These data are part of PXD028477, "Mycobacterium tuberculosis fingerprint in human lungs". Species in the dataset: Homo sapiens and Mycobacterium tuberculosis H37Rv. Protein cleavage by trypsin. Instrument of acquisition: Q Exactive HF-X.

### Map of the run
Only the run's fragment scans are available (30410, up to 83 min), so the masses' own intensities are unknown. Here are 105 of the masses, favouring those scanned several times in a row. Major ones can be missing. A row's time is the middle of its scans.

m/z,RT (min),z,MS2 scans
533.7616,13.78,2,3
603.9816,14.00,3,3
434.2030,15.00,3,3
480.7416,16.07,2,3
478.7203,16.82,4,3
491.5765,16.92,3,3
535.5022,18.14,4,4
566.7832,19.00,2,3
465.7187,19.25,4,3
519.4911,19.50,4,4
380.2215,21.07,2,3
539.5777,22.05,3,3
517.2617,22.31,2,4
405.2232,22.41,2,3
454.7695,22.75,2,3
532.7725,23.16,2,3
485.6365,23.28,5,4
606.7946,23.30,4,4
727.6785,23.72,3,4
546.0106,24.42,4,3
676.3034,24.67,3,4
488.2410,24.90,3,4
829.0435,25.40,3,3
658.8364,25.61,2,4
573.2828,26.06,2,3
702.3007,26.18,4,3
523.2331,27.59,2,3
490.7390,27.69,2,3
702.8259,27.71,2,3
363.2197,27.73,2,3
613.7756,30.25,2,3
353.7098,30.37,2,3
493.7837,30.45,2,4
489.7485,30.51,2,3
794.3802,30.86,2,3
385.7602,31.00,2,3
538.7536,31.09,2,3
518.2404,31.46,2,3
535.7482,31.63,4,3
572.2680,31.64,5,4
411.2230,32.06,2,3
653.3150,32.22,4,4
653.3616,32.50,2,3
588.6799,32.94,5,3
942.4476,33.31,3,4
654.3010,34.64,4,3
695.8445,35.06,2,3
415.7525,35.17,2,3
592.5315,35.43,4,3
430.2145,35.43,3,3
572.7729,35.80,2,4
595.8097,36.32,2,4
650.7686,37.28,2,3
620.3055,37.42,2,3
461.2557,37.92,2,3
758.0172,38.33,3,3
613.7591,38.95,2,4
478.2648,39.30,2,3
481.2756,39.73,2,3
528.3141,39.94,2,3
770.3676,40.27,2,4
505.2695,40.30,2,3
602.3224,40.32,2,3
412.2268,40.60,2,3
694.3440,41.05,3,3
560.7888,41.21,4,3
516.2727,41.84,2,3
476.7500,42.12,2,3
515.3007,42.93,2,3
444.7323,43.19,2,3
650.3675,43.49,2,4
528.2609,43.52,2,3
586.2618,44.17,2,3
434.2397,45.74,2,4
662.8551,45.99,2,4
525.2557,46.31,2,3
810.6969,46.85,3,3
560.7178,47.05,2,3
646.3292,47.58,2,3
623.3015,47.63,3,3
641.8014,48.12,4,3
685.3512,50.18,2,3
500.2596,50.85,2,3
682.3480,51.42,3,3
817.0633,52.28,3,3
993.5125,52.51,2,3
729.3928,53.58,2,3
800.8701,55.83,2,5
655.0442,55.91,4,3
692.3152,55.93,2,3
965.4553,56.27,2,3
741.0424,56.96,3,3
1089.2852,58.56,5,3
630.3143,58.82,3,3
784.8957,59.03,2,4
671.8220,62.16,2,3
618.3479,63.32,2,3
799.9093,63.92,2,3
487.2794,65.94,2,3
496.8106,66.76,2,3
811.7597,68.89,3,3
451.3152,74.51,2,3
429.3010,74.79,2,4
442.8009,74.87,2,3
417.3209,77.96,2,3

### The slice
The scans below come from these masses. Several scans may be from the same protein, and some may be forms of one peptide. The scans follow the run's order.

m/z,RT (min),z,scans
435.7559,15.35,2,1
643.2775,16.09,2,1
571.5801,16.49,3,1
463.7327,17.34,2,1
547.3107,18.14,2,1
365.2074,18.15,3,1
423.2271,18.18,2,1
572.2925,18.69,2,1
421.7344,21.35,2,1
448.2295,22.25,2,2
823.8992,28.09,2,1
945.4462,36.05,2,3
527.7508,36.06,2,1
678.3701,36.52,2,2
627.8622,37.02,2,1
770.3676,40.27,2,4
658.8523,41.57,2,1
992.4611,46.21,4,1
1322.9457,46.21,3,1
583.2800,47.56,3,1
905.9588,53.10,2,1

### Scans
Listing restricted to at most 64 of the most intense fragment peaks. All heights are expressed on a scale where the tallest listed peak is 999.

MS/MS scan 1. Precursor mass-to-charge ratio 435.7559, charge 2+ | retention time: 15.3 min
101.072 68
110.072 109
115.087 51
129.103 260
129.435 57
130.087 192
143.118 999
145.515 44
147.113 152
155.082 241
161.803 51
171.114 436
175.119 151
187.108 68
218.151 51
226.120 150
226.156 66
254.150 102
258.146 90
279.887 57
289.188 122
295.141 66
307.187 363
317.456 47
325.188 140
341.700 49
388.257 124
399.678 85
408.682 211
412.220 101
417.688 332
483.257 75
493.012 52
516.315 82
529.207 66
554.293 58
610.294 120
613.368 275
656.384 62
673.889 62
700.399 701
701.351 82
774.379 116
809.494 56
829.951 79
Fragment assignments:
mz,ion
147.113,y1+ +K
218.151,y2+ +A
289.188,y3+ +A
388.257,y4+ +V
516.315,y5+ +Q
613.368,y6+ +P
307.187,y6++
700.399,y7+ +S
171.114,b2+ +AV
258.146,b3+ +S
483.257,b5+ +PQ
129.103,y1-H2O+
130.087,y1-NH3+
341.700,y7-H2O++
143.118,a2+
187.108,internal VS
226.120,internal PQ
325.188,internal PQV
412.220,internal VSPQ
101.072,imm(Q)
Candidate peptides:
* AVSPQVAAK (secure, 99%)
Protein: Peptidoglycan D,D-transpeptidase PbpA (pbpA, P9WKD1)

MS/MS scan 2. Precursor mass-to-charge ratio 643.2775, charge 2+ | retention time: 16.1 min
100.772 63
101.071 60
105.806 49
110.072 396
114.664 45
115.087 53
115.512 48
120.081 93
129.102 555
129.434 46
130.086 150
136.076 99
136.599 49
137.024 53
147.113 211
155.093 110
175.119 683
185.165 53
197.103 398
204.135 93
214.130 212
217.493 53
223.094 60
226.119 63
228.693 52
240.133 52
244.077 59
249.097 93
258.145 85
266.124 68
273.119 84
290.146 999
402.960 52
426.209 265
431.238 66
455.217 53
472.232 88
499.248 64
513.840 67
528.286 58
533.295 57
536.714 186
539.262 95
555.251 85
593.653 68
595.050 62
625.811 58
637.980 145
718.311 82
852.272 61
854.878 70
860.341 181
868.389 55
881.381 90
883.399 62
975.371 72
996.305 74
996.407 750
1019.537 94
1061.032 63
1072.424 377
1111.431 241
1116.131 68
Fragment assignments:
mz,ion
175.119,y1+ +R
290.146,y2+ +D
860.341,y6+
975.371,y7+ +D
1072.424,y8+ +P
536.714,y8++
214.130,b2+ +GR
426.209,b4+ +PD
555.251,b5+ +E
718.311,b6+ +Y
881.381,b7+ +Y
996.407,b8+ +D
1111.431,b9+ +D
273.119,y2-NH3+
197.103,b2-NH3+
136.076,imm(Y)
Candidate peptides:
* GRPDEYYDDR (secure, 99%)
Protein: FHA domain-containing protein FhaA (fhaA, P71590)

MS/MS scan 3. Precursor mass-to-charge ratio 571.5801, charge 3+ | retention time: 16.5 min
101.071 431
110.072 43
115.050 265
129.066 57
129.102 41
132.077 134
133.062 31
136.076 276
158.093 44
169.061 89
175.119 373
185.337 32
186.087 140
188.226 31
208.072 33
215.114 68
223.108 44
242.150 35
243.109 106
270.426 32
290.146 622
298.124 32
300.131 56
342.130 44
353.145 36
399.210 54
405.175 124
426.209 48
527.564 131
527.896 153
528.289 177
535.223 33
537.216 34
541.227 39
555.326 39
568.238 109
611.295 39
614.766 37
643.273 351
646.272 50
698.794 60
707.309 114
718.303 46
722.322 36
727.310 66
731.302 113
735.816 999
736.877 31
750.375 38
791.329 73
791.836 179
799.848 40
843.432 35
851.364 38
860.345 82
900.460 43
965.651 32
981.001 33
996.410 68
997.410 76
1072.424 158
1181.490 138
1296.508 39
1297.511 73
Compared with scan 2, the neutral mass is about 427.18 Da heavier. Shared peaks include scan 2's y1+, y2+, y6+ and y8+.
Fragment assignments:
mz,ion
175.119,y1+ +R
290.146,y2+ +D
405.175,y3+ +D
568.238,y4+ +Y
731.302,y5+ +Y
860.345,y6+ +E
1072.424,y8+ +PD
614.766,y9++ +R
643.273,y10++ +G
707.309,y11++ +Q
735.816,y12++ +G
799.848,y13++ +Q
115.050,b2+ +GG
243.109,b3+ +Q
300.131,b4+ +G
158.093,y1-NH3+
698.794,y11-NH3++
727.310,y12-NH3++
791.329,y13-NH3++
646.272,b12-NH3++
215.114,a3+
186.087,internal GQ
342.130,internal PDE
399.210,internal GQGR
426.209,internal GRPD
101.071,imm(Q)
136.076,imm(Y)
Candidate peptides:
* GGQGQGRPDEYYDDR (secure, 99%)
Protein: FHA domain-containing protein FhaA (fhaA, P71590)

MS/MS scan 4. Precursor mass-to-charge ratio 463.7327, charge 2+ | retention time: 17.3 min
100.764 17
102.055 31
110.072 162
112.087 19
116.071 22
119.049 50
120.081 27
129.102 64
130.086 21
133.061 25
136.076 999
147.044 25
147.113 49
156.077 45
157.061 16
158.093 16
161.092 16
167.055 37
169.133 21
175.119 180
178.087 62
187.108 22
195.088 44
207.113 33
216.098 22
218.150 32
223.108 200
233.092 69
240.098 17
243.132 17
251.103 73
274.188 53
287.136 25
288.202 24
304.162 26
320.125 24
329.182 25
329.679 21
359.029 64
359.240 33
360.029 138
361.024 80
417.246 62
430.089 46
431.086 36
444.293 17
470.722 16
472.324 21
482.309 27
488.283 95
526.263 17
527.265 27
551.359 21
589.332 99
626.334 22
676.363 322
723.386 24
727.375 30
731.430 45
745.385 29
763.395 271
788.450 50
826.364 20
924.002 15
Fragment assignments:
mz,ion
175.119,y1+ +R
304.162,y2+ +E
417.246,y3+ +L
488.283,y4+ +A
589.332,y5+ +T
676.363,y6+ +S
763.395,y7+ +S
251.103,b2+ +YS
158.093,y1-NH3+
287.136,y2-NH3+
329.679,y6-H2O++
745.385,y7-H2O+
233.092,b2-H2O+
320.125,b3-H2O+
223.108,a2+
243.132,internal LE
102.055,imm(E)
112.087,imm(R-NH3)
136.076,imm(Y)
Candidate peptides:
* YSSTALER (secure, 99%)
Protein: Peptidoglycan D,D-transpeptidase PbpA (pbpA, P9WKD1)

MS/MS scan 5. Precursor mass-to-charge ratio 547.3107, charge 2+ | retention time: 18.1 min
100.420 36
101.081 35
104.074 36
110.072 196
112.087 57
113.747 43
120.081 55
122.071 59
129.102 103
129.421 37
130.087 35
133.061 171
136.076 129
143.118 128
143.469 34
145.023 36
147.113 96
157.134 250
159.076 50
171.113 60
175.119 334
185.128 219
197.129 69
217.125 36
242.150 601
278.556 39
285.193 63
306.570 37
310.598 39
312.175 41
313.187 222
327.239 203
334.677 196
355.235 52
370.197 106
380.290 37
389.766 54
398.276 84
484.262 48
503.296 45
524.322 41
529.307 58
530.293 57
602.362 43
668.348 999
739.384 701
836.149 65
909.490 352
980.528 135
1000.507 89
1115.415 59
Fragment assignments:
mz,ion
175.119,y1+ +R
312.175,y2+ +H
484.262,y4+ +AT
668.348,y6+ +PS
334.677,y6++
739.384,y7+ +A
370.197,y7++
909.490,y9+ +GI
980.528,y10+ +A
185.128,b2+ +IA
242.150,b3+ +G
355.235,b4+ +I
157.134,a2+
327.239,a4+
143.118,internal GI-CO
159.076,internal SA
171.113,internal GI
313.187,internal AGIA
110.072,imm(H)
112.087,imm(R-NH3)
Candidate peptides:
* IAGIAPSATHR (secure, 99%)
Protein: Possible molybdopterin biosynthesis protein MoeW (moeW, P95234)

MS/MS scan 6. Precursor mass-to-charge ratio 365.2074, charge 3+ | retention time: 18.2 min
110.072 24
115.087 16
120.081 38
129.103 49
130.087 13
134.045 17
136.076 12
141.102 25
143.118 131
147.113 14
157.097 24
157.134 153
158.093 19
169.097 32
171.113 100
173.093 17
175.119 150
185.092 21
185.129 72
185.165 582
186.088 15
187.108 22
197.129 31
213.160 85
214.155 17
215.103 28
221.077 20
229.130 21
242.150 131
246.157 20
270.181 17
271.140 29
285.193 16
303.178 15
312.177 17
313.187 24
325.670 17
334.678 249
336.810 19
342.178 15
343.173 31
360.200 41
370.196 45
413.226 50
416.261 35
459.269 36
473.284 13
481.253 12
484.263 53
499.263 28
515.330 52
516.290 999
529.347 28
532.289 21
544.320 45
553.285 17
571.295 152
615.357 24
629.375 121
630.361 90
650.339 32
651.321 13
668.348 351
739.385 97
The same neutral mass as scan 5, at another charge and at about the same time. Recurring here: scan 5's b3+, y1+, y2+, y4+, y6+, y6++, y7+ and y7++.
Fragment assignments:
mz,ion
175.119,y1+ +R
312.177,y2+ +H
413.226,y3+ +T
484.263,y4+ +A
571.295,y5+ +S
668.348,y6+ +P
334.678,y6++
739.385,y7+ +A
370.196,y7++
185.129,b2+ +IA
242.150,b3+ +G
158.093,y1-NH3+
553.285,y5-H2O+
650.339,y6-H2O+
651.321,y6-NH3+
325.670,y6-H2O++
157.134,a2+
214.155,a3+
313.187,internal AGIA
110.072,imm(H)
Candidate peptides:
* IAGIAPSATHR (secure, 99%)
Protein: Possible molybdopterin biosynthesis protein MoeW (moeW, P95234)

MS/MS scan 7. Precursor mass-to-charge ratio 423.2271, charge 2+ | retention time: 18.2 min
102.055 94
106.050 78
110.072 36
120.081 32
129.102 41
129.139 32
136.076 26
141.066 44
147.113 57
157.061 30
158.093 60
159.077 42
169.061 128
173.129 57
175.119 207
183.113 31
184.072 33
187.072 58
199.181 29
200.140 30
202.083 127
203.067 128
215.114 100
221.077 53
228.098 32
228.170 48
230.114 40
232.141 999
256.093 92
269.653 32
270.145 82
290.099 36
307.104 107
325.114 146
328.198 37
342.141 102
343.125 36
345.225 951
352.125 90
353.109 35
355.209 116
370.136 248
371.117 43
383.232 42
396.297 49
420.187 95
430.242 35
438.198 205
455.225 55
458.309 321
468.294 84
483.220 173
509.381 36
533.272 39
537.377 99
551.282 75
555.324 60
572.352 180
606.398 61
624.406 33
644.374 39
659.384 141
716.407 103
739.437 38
Fragment assignments:
mz,ion
175.119,y1+ +R
232.141,y2+ +G
345.225,y3+ +I
458.309,y4+ +I
572.352,y5+ +N
659.384,y6+ +S
716.407,y7+ +G
187.072,b2+ +EG
158.093,y1-NH3+
215.114,y2-NH3+
328.198,y3-NH3+
555.324,y5-NH3+
169.061,b2-H2O+
256.093,b3-H2O+
370.136,b4-H2O+
371.117,b4-NH3+
483.220,b5-H2O+
102.055,a1+
159.077,a2+
184.072,internal SN-H2O
202.083,internal SN
Candidate peptides:
* EGSNIIGR (secure, 99%)
Protein: FHA domain-containing protein FhaA (fhaA, P71590)

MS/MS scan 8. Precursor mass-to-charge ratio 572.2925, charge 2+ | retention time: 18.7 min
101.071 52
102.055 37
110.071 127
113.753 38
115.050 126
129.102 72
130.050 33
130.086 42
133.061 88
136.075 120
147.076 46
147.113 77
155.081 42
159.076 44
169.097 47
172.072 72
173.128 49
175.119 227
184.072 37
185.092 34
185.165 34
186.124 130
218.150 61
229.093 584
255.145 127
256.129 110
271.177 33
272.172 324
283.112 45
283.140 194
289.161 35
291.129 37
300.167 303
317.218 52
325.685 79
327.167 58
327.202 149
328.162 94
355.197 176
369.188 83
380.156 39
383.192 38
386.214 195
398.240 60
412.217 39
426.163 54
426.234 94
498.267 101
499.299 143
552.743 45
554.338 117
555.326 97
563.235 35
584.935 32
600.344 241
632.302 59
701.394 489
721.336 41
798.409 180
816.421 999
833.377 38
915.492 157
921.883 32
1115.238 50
Fragment assignments:
mz,ion
175.119,y1+ +R
272.172,y2+ +P
386.214,y3+ +N
499.299,y4+ +I
600.344,y5+ +T
701.394,y6+ +T
816.421,y7+ +D
915.492,y8+ +V
115.050,b2+ +GG
229.093,b3+ +N
328.162,b4+ +V
255.145,y2-NH3+
369.188,y3-NH3+
798.409,y7-H2O+
426.163,b5-NH3+
300.167,a4+
172.072,internal GN
426.234,internal TINP
Candidate peptides:
* GGNVDTTINPR (secure, 99%)
Protein: Peptidoglycan D,D-transpeptidase PbpA (pbpA, P9WKD1)

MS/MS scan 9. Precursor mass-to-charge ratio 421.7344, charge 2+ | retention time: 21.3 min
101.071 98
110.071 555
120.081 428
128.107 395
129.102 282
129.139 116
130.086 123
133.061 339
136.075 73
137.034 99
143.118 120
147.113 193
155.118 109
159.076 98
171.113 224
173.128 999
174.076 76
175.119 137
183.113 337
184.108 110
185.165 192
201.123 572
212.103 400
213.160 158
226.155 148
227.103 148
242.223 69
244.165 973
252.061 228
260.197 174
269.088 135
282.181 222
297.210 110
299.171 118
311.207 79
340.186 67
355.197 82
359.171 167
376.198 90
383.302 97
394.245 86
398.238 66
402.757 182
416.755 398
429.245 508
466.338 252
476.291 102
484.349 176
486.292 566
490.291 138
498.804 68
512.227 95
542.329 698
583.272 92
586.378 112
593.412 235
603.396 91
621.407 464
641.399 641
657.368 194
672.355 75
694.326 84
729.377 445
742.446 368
Fragment assignments:
mz,ion
147.113,y1+ +K
260.197,y2+ +L
486.292,y4+ +PE
672.355,y6+ +AD
729.377,y7+ +G
171.113,b2+ +LG
583.272,b6+
129.102,y1-H2O+
130.086,y1-NH3+
143.118,a2+
Candidate peptides:
* LGADPELK (probable, 90%)
Protein: FHA domain-containing protein FhaA (fhaA, P71590)

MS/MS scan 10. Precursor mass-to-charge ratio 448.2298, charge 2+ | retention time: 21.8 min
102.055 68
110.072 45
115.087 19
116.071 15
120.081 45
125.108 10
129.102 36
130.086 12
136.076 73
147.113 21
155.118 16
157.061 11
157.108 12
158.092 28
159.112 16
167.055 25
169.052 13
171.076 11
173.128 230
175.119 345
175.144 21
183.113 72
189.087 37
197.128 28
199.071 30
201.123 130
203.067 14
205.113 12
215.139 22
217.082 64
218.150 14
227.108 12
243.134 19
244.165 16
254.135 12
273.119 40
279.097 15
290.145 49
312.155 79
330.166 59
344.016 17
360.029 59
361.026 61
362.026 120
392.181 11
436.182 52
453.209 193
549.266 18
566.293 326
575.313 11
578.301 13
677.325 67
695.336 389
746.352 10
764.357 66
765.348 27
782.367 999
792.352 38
Fragment assignments:
mz,ion
175.119,y1+ +R
290.145,y2+ +D
453.209,y3+ +Y
566.293,y4+ +L
695.336,y5+ +E
782.367,y6+ +S
201.123,b2+ +IS
330.166,b3+ +E
157.108,y1-H2O+
158.092,y1-NH3+
273.119,y2-NH3+
436.182,y3-NH3+
549.266,y4-NH3+
677.325,y5-H2O+
764.357,y6-H2O+
765.348,y6-NH3+
183.113,b2-H2O+
312.155,b3-H2O+
173.128,a2+
189.087,internal SE-CO
199.071,internal SE-H2O
215.139,internal EL-CO
217.082,internal SE
243.134,internal EL
279.097,internal YD
392.181,internal LYD
102.055,imm(E)
136.076,imm(Y)
Candidate peptides:
* ISELYDR (secure, 99%)
Protein: Proteasome subunit alpha (prcA, P9WHU1)

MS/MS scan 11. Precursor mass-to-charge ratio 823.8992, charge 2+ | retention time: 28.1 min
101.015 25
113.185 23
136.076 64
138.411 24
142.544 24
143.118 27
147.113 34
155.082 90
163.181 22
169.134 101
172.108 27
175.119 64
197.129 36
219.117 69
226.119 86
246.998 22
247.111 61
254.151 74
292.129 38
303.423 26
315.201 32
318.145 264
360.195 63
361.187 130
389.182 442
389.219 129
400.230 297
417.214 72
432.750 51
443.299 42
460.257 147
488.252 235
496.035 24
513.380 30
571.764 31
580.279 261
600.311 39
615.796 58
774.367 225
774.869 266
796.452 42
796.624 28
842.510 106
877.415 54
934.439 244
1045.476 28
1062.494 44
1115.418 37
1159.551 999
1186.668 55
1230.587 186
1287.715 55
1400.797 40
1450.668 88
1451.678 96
Fragment assignments:
mz,ion
175.119,y1+ +R
400.230,y4+ +PAG
600.311,y6+ +AE
877.415,y9+ +GGY
934.439,y10+ +G
1062.494,y11+ +Q
1159.551,y12+ +P
580.279,y12++
1230.587,y13+ +A
615.796,y13++
1450.668,y15+ +GY
774.367,y16++ +P
197.129,b2+ +VP
254.151,b3+ +G
417.214,b4+ +Y
488.252,b5+ +A
1045.476,y11-NH3+
571.764,y12-NH3++
169.134,a2+
389.219,a4+
460.257,a5+
155.082,internal PG
226.119,internal PQ
292.129,internal GYA
318.145,internal PGY
389.182,internal PGYA
136.076,imm(Y)
774.869,y16++ iso1
1451.678,y15+ iso1
Candidate peptides:
* VPGYAPQGGGYAEPAGR (secure, 99%)
Protein: FHA domain-containing protein FhaA (fhaA, P71590)

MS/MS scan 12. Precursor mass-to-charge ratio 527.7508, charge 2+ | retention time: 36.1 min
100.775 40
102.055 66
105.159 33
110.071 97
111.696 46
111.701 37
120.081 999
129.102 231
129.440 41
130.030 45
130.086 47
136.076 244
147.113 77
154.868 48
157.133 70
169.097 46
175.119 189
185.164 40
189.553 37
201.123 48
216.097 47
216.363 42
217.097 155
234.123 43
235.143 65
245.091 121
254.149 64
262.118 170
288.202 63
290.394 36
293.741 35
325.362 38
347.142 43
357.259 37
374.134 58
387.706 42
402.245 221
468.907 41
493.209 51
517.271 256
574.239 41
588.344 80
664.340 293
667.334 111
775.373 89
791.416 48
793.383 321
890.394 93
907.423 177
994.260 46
Fragment assignments:
mz,ion
175.119,y1+ +R
288.202,y2+ +L
402.245,y3+ +N
517.271,y4+ +D
664.340,y5+ +F
793.383,y6+ +E
907.423,y7+ +N
262.118,b2+ +FN
775.373,y6-H2O+
890.394,y7-NH3+
245.091,b2-NH3+
374.134,b3-NH3+
234.123,a2+
102.055,imm(E)
120.081,imm(F)
Candidate peptides:
* FNEFDNLR (secure, 99%)
Protein: Proteasome subunit alpha (prcA, P9WHU1)

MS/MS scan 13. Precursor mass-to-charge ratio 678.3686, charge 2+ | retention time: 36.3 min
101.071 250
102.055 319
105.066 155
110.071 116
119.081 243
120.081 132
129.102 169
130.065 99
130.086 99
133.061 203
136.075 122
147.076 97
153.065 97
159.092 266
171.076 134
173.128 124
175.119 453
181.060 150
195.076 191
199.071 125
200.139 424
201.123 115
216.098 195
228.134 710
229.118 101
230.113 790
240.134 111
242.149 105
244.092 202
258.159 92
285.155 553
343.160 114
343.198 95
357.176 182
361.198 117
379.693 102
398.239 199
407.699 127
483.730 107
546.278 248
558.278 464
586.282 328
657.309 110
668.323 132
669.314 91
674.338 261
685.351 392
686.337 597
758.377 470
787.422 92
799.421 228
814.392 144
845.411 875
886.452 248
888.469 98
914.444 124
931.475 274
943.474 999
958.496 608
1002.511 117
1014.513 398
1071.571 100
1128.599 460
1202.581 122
Fragment assignments:
mz,ion
175.119,y1+ +R
758.377,y6+
379.693,y6++
845.411,y7+ +S
958.496,y8+ +I
1071.571,y9+ +L
1128.599,y10+ +G
228.134,b2+ +NL
285.155,b3+ +G
398.239,b4+ +L
200.139,a2+
101.071,imm(Q)
102.055,imm(E)
Candidate peptides:
* NLGLISPTEQQR (secure, 99%)
Protein: Possible molybdopterin biosynthesis protein MoeW (moeW, P95234)

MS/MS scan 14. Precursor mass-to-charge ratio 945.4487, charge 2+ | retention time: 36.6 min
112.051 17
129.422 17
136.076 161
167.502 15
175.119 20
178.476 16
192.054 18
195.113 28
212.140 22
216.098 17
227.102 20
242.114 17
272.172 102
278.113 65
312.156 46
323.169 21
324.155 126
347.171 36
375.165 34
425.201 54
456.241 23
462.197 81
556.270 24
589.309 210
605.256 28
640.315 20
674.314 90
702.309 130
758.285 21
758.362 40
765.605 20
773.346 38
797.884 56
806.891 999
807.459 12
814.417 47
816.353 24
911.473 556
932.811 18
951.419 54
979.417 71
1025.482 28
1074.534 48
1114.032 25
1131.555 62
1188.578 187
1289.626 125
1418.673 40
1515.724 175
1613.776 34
Fragment assignments:
mz,ion
175.119,y1+ +R
272.172,y2+ +P
589.309,y5+ +PGY
814.417,y7+ +PQ
911.473,y8+ +P
1074.534,y9+ +Y
1131.555,y10+ +G
1188.578,y11+ +G
1289.626,y12+ +T
1418.673,y13+ +E
1515.724,y14+ +P
758.362,y14++
806.891,y15++ +P
278.113,b3+ +GGY
375.165,b4+ +P
702.309,b7+ +PET
816.353,b9+ +GG
979.417,b10+ +Y
797.884,y15-H2O++
347.171,a4+
674.314,a7+
951.419,a10+
195.113,internal PP
216.098,internal TGG
227.102,internal PE
323.169,internal PPQ
324.155,internal PPE
425.201,internal PPET
605.256,internal PETGGY
136.076,imm(Y)
Candidate peptides:
* GGYPPETGGYPPQPGYPR (secure, 99%)
Protein: FHA domain-containing protein FhaA (fhaA, P71590)

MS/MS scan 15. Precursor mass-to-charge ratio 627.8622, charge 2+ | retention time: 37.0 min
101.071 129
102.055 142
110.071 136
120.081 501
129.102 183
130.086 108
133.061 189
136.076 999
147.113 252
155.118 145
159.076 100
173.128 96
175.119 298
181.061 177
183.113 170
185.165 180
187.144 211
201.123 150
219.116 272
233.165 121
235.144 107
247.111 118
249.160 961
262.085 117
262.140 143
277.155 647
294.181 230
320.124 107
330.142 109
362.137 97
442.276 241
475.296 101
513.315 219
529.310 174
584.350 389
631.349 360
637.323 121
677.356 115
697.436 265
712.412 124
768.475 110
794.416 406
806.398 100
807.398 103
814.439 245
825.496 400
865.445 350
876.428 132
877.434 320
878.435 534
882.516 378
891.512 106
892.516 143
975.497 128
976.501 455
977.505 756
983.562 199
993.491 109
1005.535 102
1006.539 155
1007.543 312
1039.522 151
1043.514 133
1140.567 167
Fragment assignments:
mz,ion
175.119,y1+ +R
442.276,y4+ +PIG
513.315,y5+ +A
584.350,y6+ +A
697.436,y7+ +L
768.475,y8+ +A
825.496,y9+ +G
882.516,y10+ +G
983.562,y11+ +T
201.123,b2+ +LS
183.113,b2-H2O+
173.128,a2+
Candidate peptides:
* LSATGGALAAPIGR (secure, 99%)
Protein: Peptidoglycan D,D-transpeptidase PbpA (pbpA, P9WKD1)

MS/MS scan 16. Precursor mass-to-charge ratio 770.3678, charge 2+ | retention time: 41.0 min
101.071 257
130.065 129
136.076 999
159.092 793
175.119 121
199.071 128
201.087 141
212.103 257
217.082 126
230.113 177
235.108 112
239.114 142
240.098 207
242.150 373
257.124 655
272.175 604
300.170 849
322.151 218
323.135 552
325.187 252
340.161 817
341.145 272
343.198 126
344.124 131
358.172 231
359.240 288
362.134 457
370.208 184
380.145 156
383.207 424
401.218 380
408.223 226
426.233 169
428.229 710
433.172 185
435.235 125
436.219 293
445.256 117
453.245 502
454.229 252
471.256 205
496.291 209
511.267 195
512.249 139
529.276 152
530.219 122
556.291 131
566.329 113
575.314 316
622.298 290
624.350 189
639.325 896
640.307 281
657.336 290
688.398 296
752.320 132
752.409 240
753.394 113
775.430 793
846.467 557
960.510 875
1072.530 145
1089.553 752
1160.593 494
Fragment assignments:
mz,ion
175.119,y1+ +R
359.240,y3+ +AL
575.314,y5+ +TD
688.398,y6+ +L
775.430,y7+ +S
846.467,y8+ +A
960.510,y9+ +N
1089.553,y10+ +E
1160.593,y11+ +A
217.082,b2+ +ES
380.145,b3+ +Y
1072.530,y10-NH3+
199.071,b2-H2O+
362.134,b3-H2O+
433.172,b4-H2O+
136.076,imm(Y)
Candidate peptides:
* ESYAENASLTDALR (secure, 99%)
Protein: Proteasome subunit alpha (prcA, P9WHU1)

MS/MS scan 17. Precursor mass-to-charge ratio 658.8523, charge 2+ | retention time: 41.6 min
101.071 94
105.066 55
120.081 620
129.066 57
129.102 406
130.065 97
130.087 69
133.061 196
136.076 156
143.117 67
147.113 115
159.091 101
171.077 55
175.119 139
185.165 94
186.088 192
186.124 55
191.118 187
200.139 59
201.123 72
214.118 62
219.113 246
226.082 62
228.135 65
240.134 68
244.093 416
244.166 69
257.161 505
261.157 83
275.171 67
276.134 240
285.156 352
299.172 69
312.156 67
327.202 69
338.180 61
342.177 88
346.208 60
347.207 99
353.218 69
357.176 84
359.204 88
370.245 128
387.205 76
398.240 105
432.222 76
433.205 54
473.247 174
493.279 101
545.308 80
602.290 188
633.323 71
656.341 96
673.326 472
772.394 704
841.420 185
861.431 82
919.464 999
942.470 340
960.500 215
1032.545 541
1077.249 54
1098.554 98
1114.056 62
Fragment assignments:
mz,ion
175.119,y1+ +R
359.204,y3+ +PS
473.247,y4+ +N
602.290,y5+ +E
673.326,y6+ +A
772.394,y7+ +V
919.464,y8+ +F
1032.545,y9+ +L
129.066,b2+ +AG
186.088,b3+ +G
285.156,b4+ +V
398.240,b5+ +L
545.308,b6+ +F
342.177,y3-NH3+
101.071,a2+
257.161,a4+
370.245,a5+
214.118,internal GGV
226.082,internal EN-H2O
244.093,internal EN
327.202,internal GGVL
120.081,imm(F)
Candidate peptides:
* AGGVLFVAENPSR (secure, 99%)
Protein: Proteasome subunit alpha (prcA, P9WHU1)

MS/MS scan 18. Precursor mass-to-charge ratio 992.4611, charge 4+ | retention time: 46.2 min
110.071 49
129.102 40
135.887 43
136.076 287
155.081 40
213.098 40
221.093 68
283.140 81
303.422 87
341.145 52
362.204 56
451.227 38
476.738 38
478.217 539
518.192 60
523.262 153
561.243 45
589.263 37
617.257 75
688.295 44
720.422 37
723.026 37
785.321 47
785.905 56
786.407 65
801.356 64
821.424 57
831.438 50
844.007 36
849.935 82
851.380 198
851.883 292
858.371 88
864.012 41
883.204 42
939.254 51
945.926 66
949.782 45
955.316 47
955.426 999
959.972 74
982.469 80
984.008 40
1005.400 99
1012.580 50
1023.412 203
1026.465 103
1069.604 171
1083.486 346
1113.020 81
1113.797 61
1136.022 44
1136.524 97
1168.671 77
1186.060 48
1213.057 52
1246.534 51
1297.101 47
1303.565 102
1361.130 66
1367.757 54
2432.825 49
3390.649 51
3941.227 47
Fragment assignments:
mz,ion
523.262,y4+
801.356,y6+ +YD
858.371,y7+ +G
955.426,y8+ +P
478.217,y8++
1026.465,y9+ +A
1083.486,y10+ +G
1246.534,y11+ +Y
1303.565,y12+ +G
949.782,y27+++
221.093,b2+ +GY
1023.412,b10+
945.926,b17++
1136.022,b21++
1213.057,b23++ +PG
1297.101,b25++ +PA
1361.130,b27++ +AG
785.321,b8-H2O+
1005.400,b10-H2O+
155.081,internal PG
283.140,internal GAPG
341.145,internal PDQ
451.227,internal PGPAAG
136.076,imm(Y)
1136.524,b21++ iso1
Candidate peptides:
* GYPDQGQGGYPPPYEQRPPVSPGPAAGYGAPGYDQGYR (probable, 90%)
Protein: FHA domain-containing protein FhaA (fhaA, P71590)

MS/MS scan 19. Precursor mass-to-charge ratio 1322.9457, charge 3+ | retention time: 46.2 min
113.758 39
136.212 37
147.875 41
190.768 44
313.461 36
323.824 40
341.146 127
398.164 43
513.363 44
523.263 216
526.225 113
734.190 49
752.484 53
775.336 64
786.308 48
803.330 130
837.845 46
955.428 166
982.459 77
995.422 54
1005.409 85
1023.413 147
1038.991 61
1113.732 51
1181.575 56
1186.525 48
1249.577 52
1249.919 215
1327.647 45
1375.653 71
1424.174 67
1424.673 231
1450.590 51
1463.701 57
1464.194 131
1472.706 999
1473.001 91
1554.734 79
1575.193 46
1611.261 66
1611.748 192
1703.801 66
The same neutral mass as scan 18, in a different charge state and at about the same time. Shared peaks include that scan's b10+, y4+ and y8+.
Fragment assignments:
mz,ion
523.263,y4+
955.428,y8+
1038.991,y21++
1375.653,y26++
1424.174,y27++ +P
1472.706,y28++ +P
1611.261,y31++ +GGY
1703.801,y33++ +GQ
1249.577,y36+++ +PDQ
803.330,b8+
1023.413,b10+ +GY
1463.701,y28-H2O++
1464.194,y28-NH3++
786.308,b8-NH3+
1005.409,b10-H2O+
775.336,a8+
995.422,a10+
341.146,internal PDQ
526.225,internal PDQGQ
1249.919,y36+++ iso1
Candidate peptides:
* GYPDQGQGGYPPPYEQRPPVSPGPAAGYGAPGYDQGYR (uncertain, 60%)
Protein: FHA domain-containing protein FhaA (fhaA, P71590), if the peptide is right

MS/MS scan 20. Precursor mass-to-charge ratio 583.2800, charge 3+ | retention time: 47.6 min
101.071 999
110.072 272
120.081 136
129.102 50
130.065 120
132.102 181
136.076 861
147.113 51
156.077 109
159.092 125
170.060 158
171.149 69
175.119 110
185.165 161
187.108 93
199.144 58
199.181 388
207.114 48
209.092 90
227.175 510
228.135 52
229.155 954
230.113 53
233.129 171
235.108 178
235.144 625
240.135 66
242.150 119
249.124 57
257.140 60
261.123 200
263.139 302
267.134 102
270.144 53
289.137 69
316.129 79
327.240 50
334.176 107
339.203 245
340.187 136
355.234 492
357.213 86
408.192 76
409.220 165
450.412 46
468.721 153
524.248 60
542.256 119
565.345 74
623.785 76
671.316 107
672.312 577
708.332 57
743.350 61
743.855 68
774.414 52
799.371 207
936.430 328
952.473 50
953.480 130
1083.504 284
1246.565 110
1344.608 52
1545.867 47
Fragment assignments:
mz,ion
175.119,y1+ +R
409.220,y3+ +AY
524.248,y4+ +D
671.316,y5+ +F
799.371,y6+ +Q
936.430,y7+ +H
468.721,y7++
1083.504,y8+ +F
542.256,y8++
1246.565,y9+ +Y
623.785,y9++
672.312,y10++ +P
743.350,y12++ +AA
263.139,b2+ +VY
334.176,b3+ +A
235.144,a2+
240.135,internal AAP
408.192,internal PYF
101.071,imm(Q)
110.072,imm(H)
120.081,imm(F)
136.076,imm(Y)
743.855,y12++ iso1
Candidate peptides:
* VYAAPYFHQFDAYR (secure, 99%)
Protein: Possible molybdopterin biosynthesis protein MoeW (moeW, P95234)

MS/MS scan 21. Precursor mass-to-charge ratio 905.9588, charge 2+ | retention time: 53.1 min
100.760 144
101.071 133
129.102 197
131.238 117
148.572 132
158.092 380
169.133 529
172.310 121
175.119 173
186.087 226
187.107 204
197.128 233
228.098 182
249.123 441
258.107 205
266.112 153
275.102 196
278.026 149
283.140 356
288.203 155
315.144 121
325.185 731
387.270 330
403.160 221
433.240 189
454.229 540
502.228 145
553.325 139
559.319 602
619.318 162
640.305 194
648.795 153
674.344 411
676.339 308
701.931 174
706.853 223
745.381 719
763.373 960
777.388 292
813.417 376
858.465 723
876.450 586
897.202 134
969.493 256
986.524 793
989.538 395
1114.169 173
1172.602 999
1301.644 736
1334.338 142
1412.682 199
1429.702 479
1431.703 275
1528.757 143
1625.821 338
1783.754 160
Fragment assignments:
mz,ion
175.119,y1+ +R
288.203,y2+ +I
387.270,y3+ +V
559.319,y5+ +GD
674.344,y6+ +D
745.381,y7+ +A
858.465,y8+ +L
986.524,y9+ +Q
1172.602,y10+ +W
1301.644,y11+ +E
1429.702,y12+ +Q
1528.757,y13+ +V
1625.821,y14+ +P
813.417,y14++
186.087,b2+ +NA
283.140,b3+ +P
969.493,y9-NH3+
1412.682,y12-NH3+
266.112,b3-NH3+
158.092,a2+
169.133,internal PV-CO
197.128,internal PV
258.107,internal QE
315.144,internal WQ
325.185,internal PVQ
454.229,internal PVQE
640.305,internal PVQEW
101.071,imm(Q)
Candidate peptides:
* NAPVQEWQLADGDVIR (secure, 99%)
Protein: FHA domain-containing protein FhaA (fhaA, P71590)

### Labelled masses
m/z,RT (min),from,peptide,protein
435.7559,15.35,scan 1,AVSPQVAAK,pbpA
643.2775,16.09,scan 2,GRPDEYYDDR,fhaA
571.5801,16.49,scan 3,GGQGQGRPDEYYDDR,fhaA
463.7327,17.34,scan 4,YSSTALER,pbpA
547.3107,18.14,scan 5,IAGIAPSATHR,moeW
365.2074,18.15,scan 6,IAGIAPSATHR,moeW
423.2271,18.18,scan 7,EGSNIIGR,fhaA
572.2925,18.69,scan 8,GGNVDTTINPR,pbpA
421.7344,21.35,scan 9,LGADPELK,fhaA
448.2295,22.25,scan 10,ISELYDR,prcA
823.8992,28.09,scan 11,VPGYAPQGGGYAEPAGR,fhaA
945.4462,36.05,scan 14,GGYPPETGGYPPQPGYPR,fhaA
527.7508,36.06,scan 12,FNEFDNLR,prcA
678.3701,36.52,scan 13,NLGLISPTEQQR,moeW
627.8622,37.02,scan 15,LSATGGALAAPIGR,pbpA
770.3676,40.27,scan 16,ESYAENASLTDALR,prcA
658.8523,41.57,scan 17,AGGVLFVAENPSR,prcA
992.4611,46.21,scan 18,GYPDQGQGGYPPPYEQRPPVSPGPAAGYGAPGYDQGYR,fhaA
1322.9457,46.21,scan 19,GYPDQGQGGYPPPYEQRPPVSPGPAAGYGAPGYDQGYR (uncertain),"fhaA, if the peptide is right"
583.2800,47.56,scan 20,VYAAPYFHQFDAYR,moeW
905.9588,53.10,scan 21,NAPVQEWQLADGDVIR,fhaA

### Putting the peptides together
- Scans 1, 4, 8 and 15: 4 peptides of Peptidoglycan D,D-transpeptidase PbpA (pbpA, P9WKD1). These scans cover residues 95-102, 131-141, 390-398 and 467-480 of its 491 residues.
- Scans 2, 3, 7, 9, 11, 14, 18 and 21: 8 peptides of FHA domain-containing protein FhaA (fhaA, P71590). These scans cover residues 74-81, 164-178, 200-217, 262-299, 385-401, 452-459 and 501-516 of its 527 residues. Scan 19 may belong here too.
- Scans 5, 6, 13 and 20: 3 peptides of Possible molybdopterin biosynthesis protein MoeW (moeW, P95234). These scans cover residues 28-39, 204-214 and 257-270 of its 318 residues.
- Scans 10, 12, 16 and 17: 4 peptides of Proteasome subunit alpha (prcA, P9WHU1). These scans cover residues 36-48, 53-59, 68-75 and 169-182 of its 248 residues.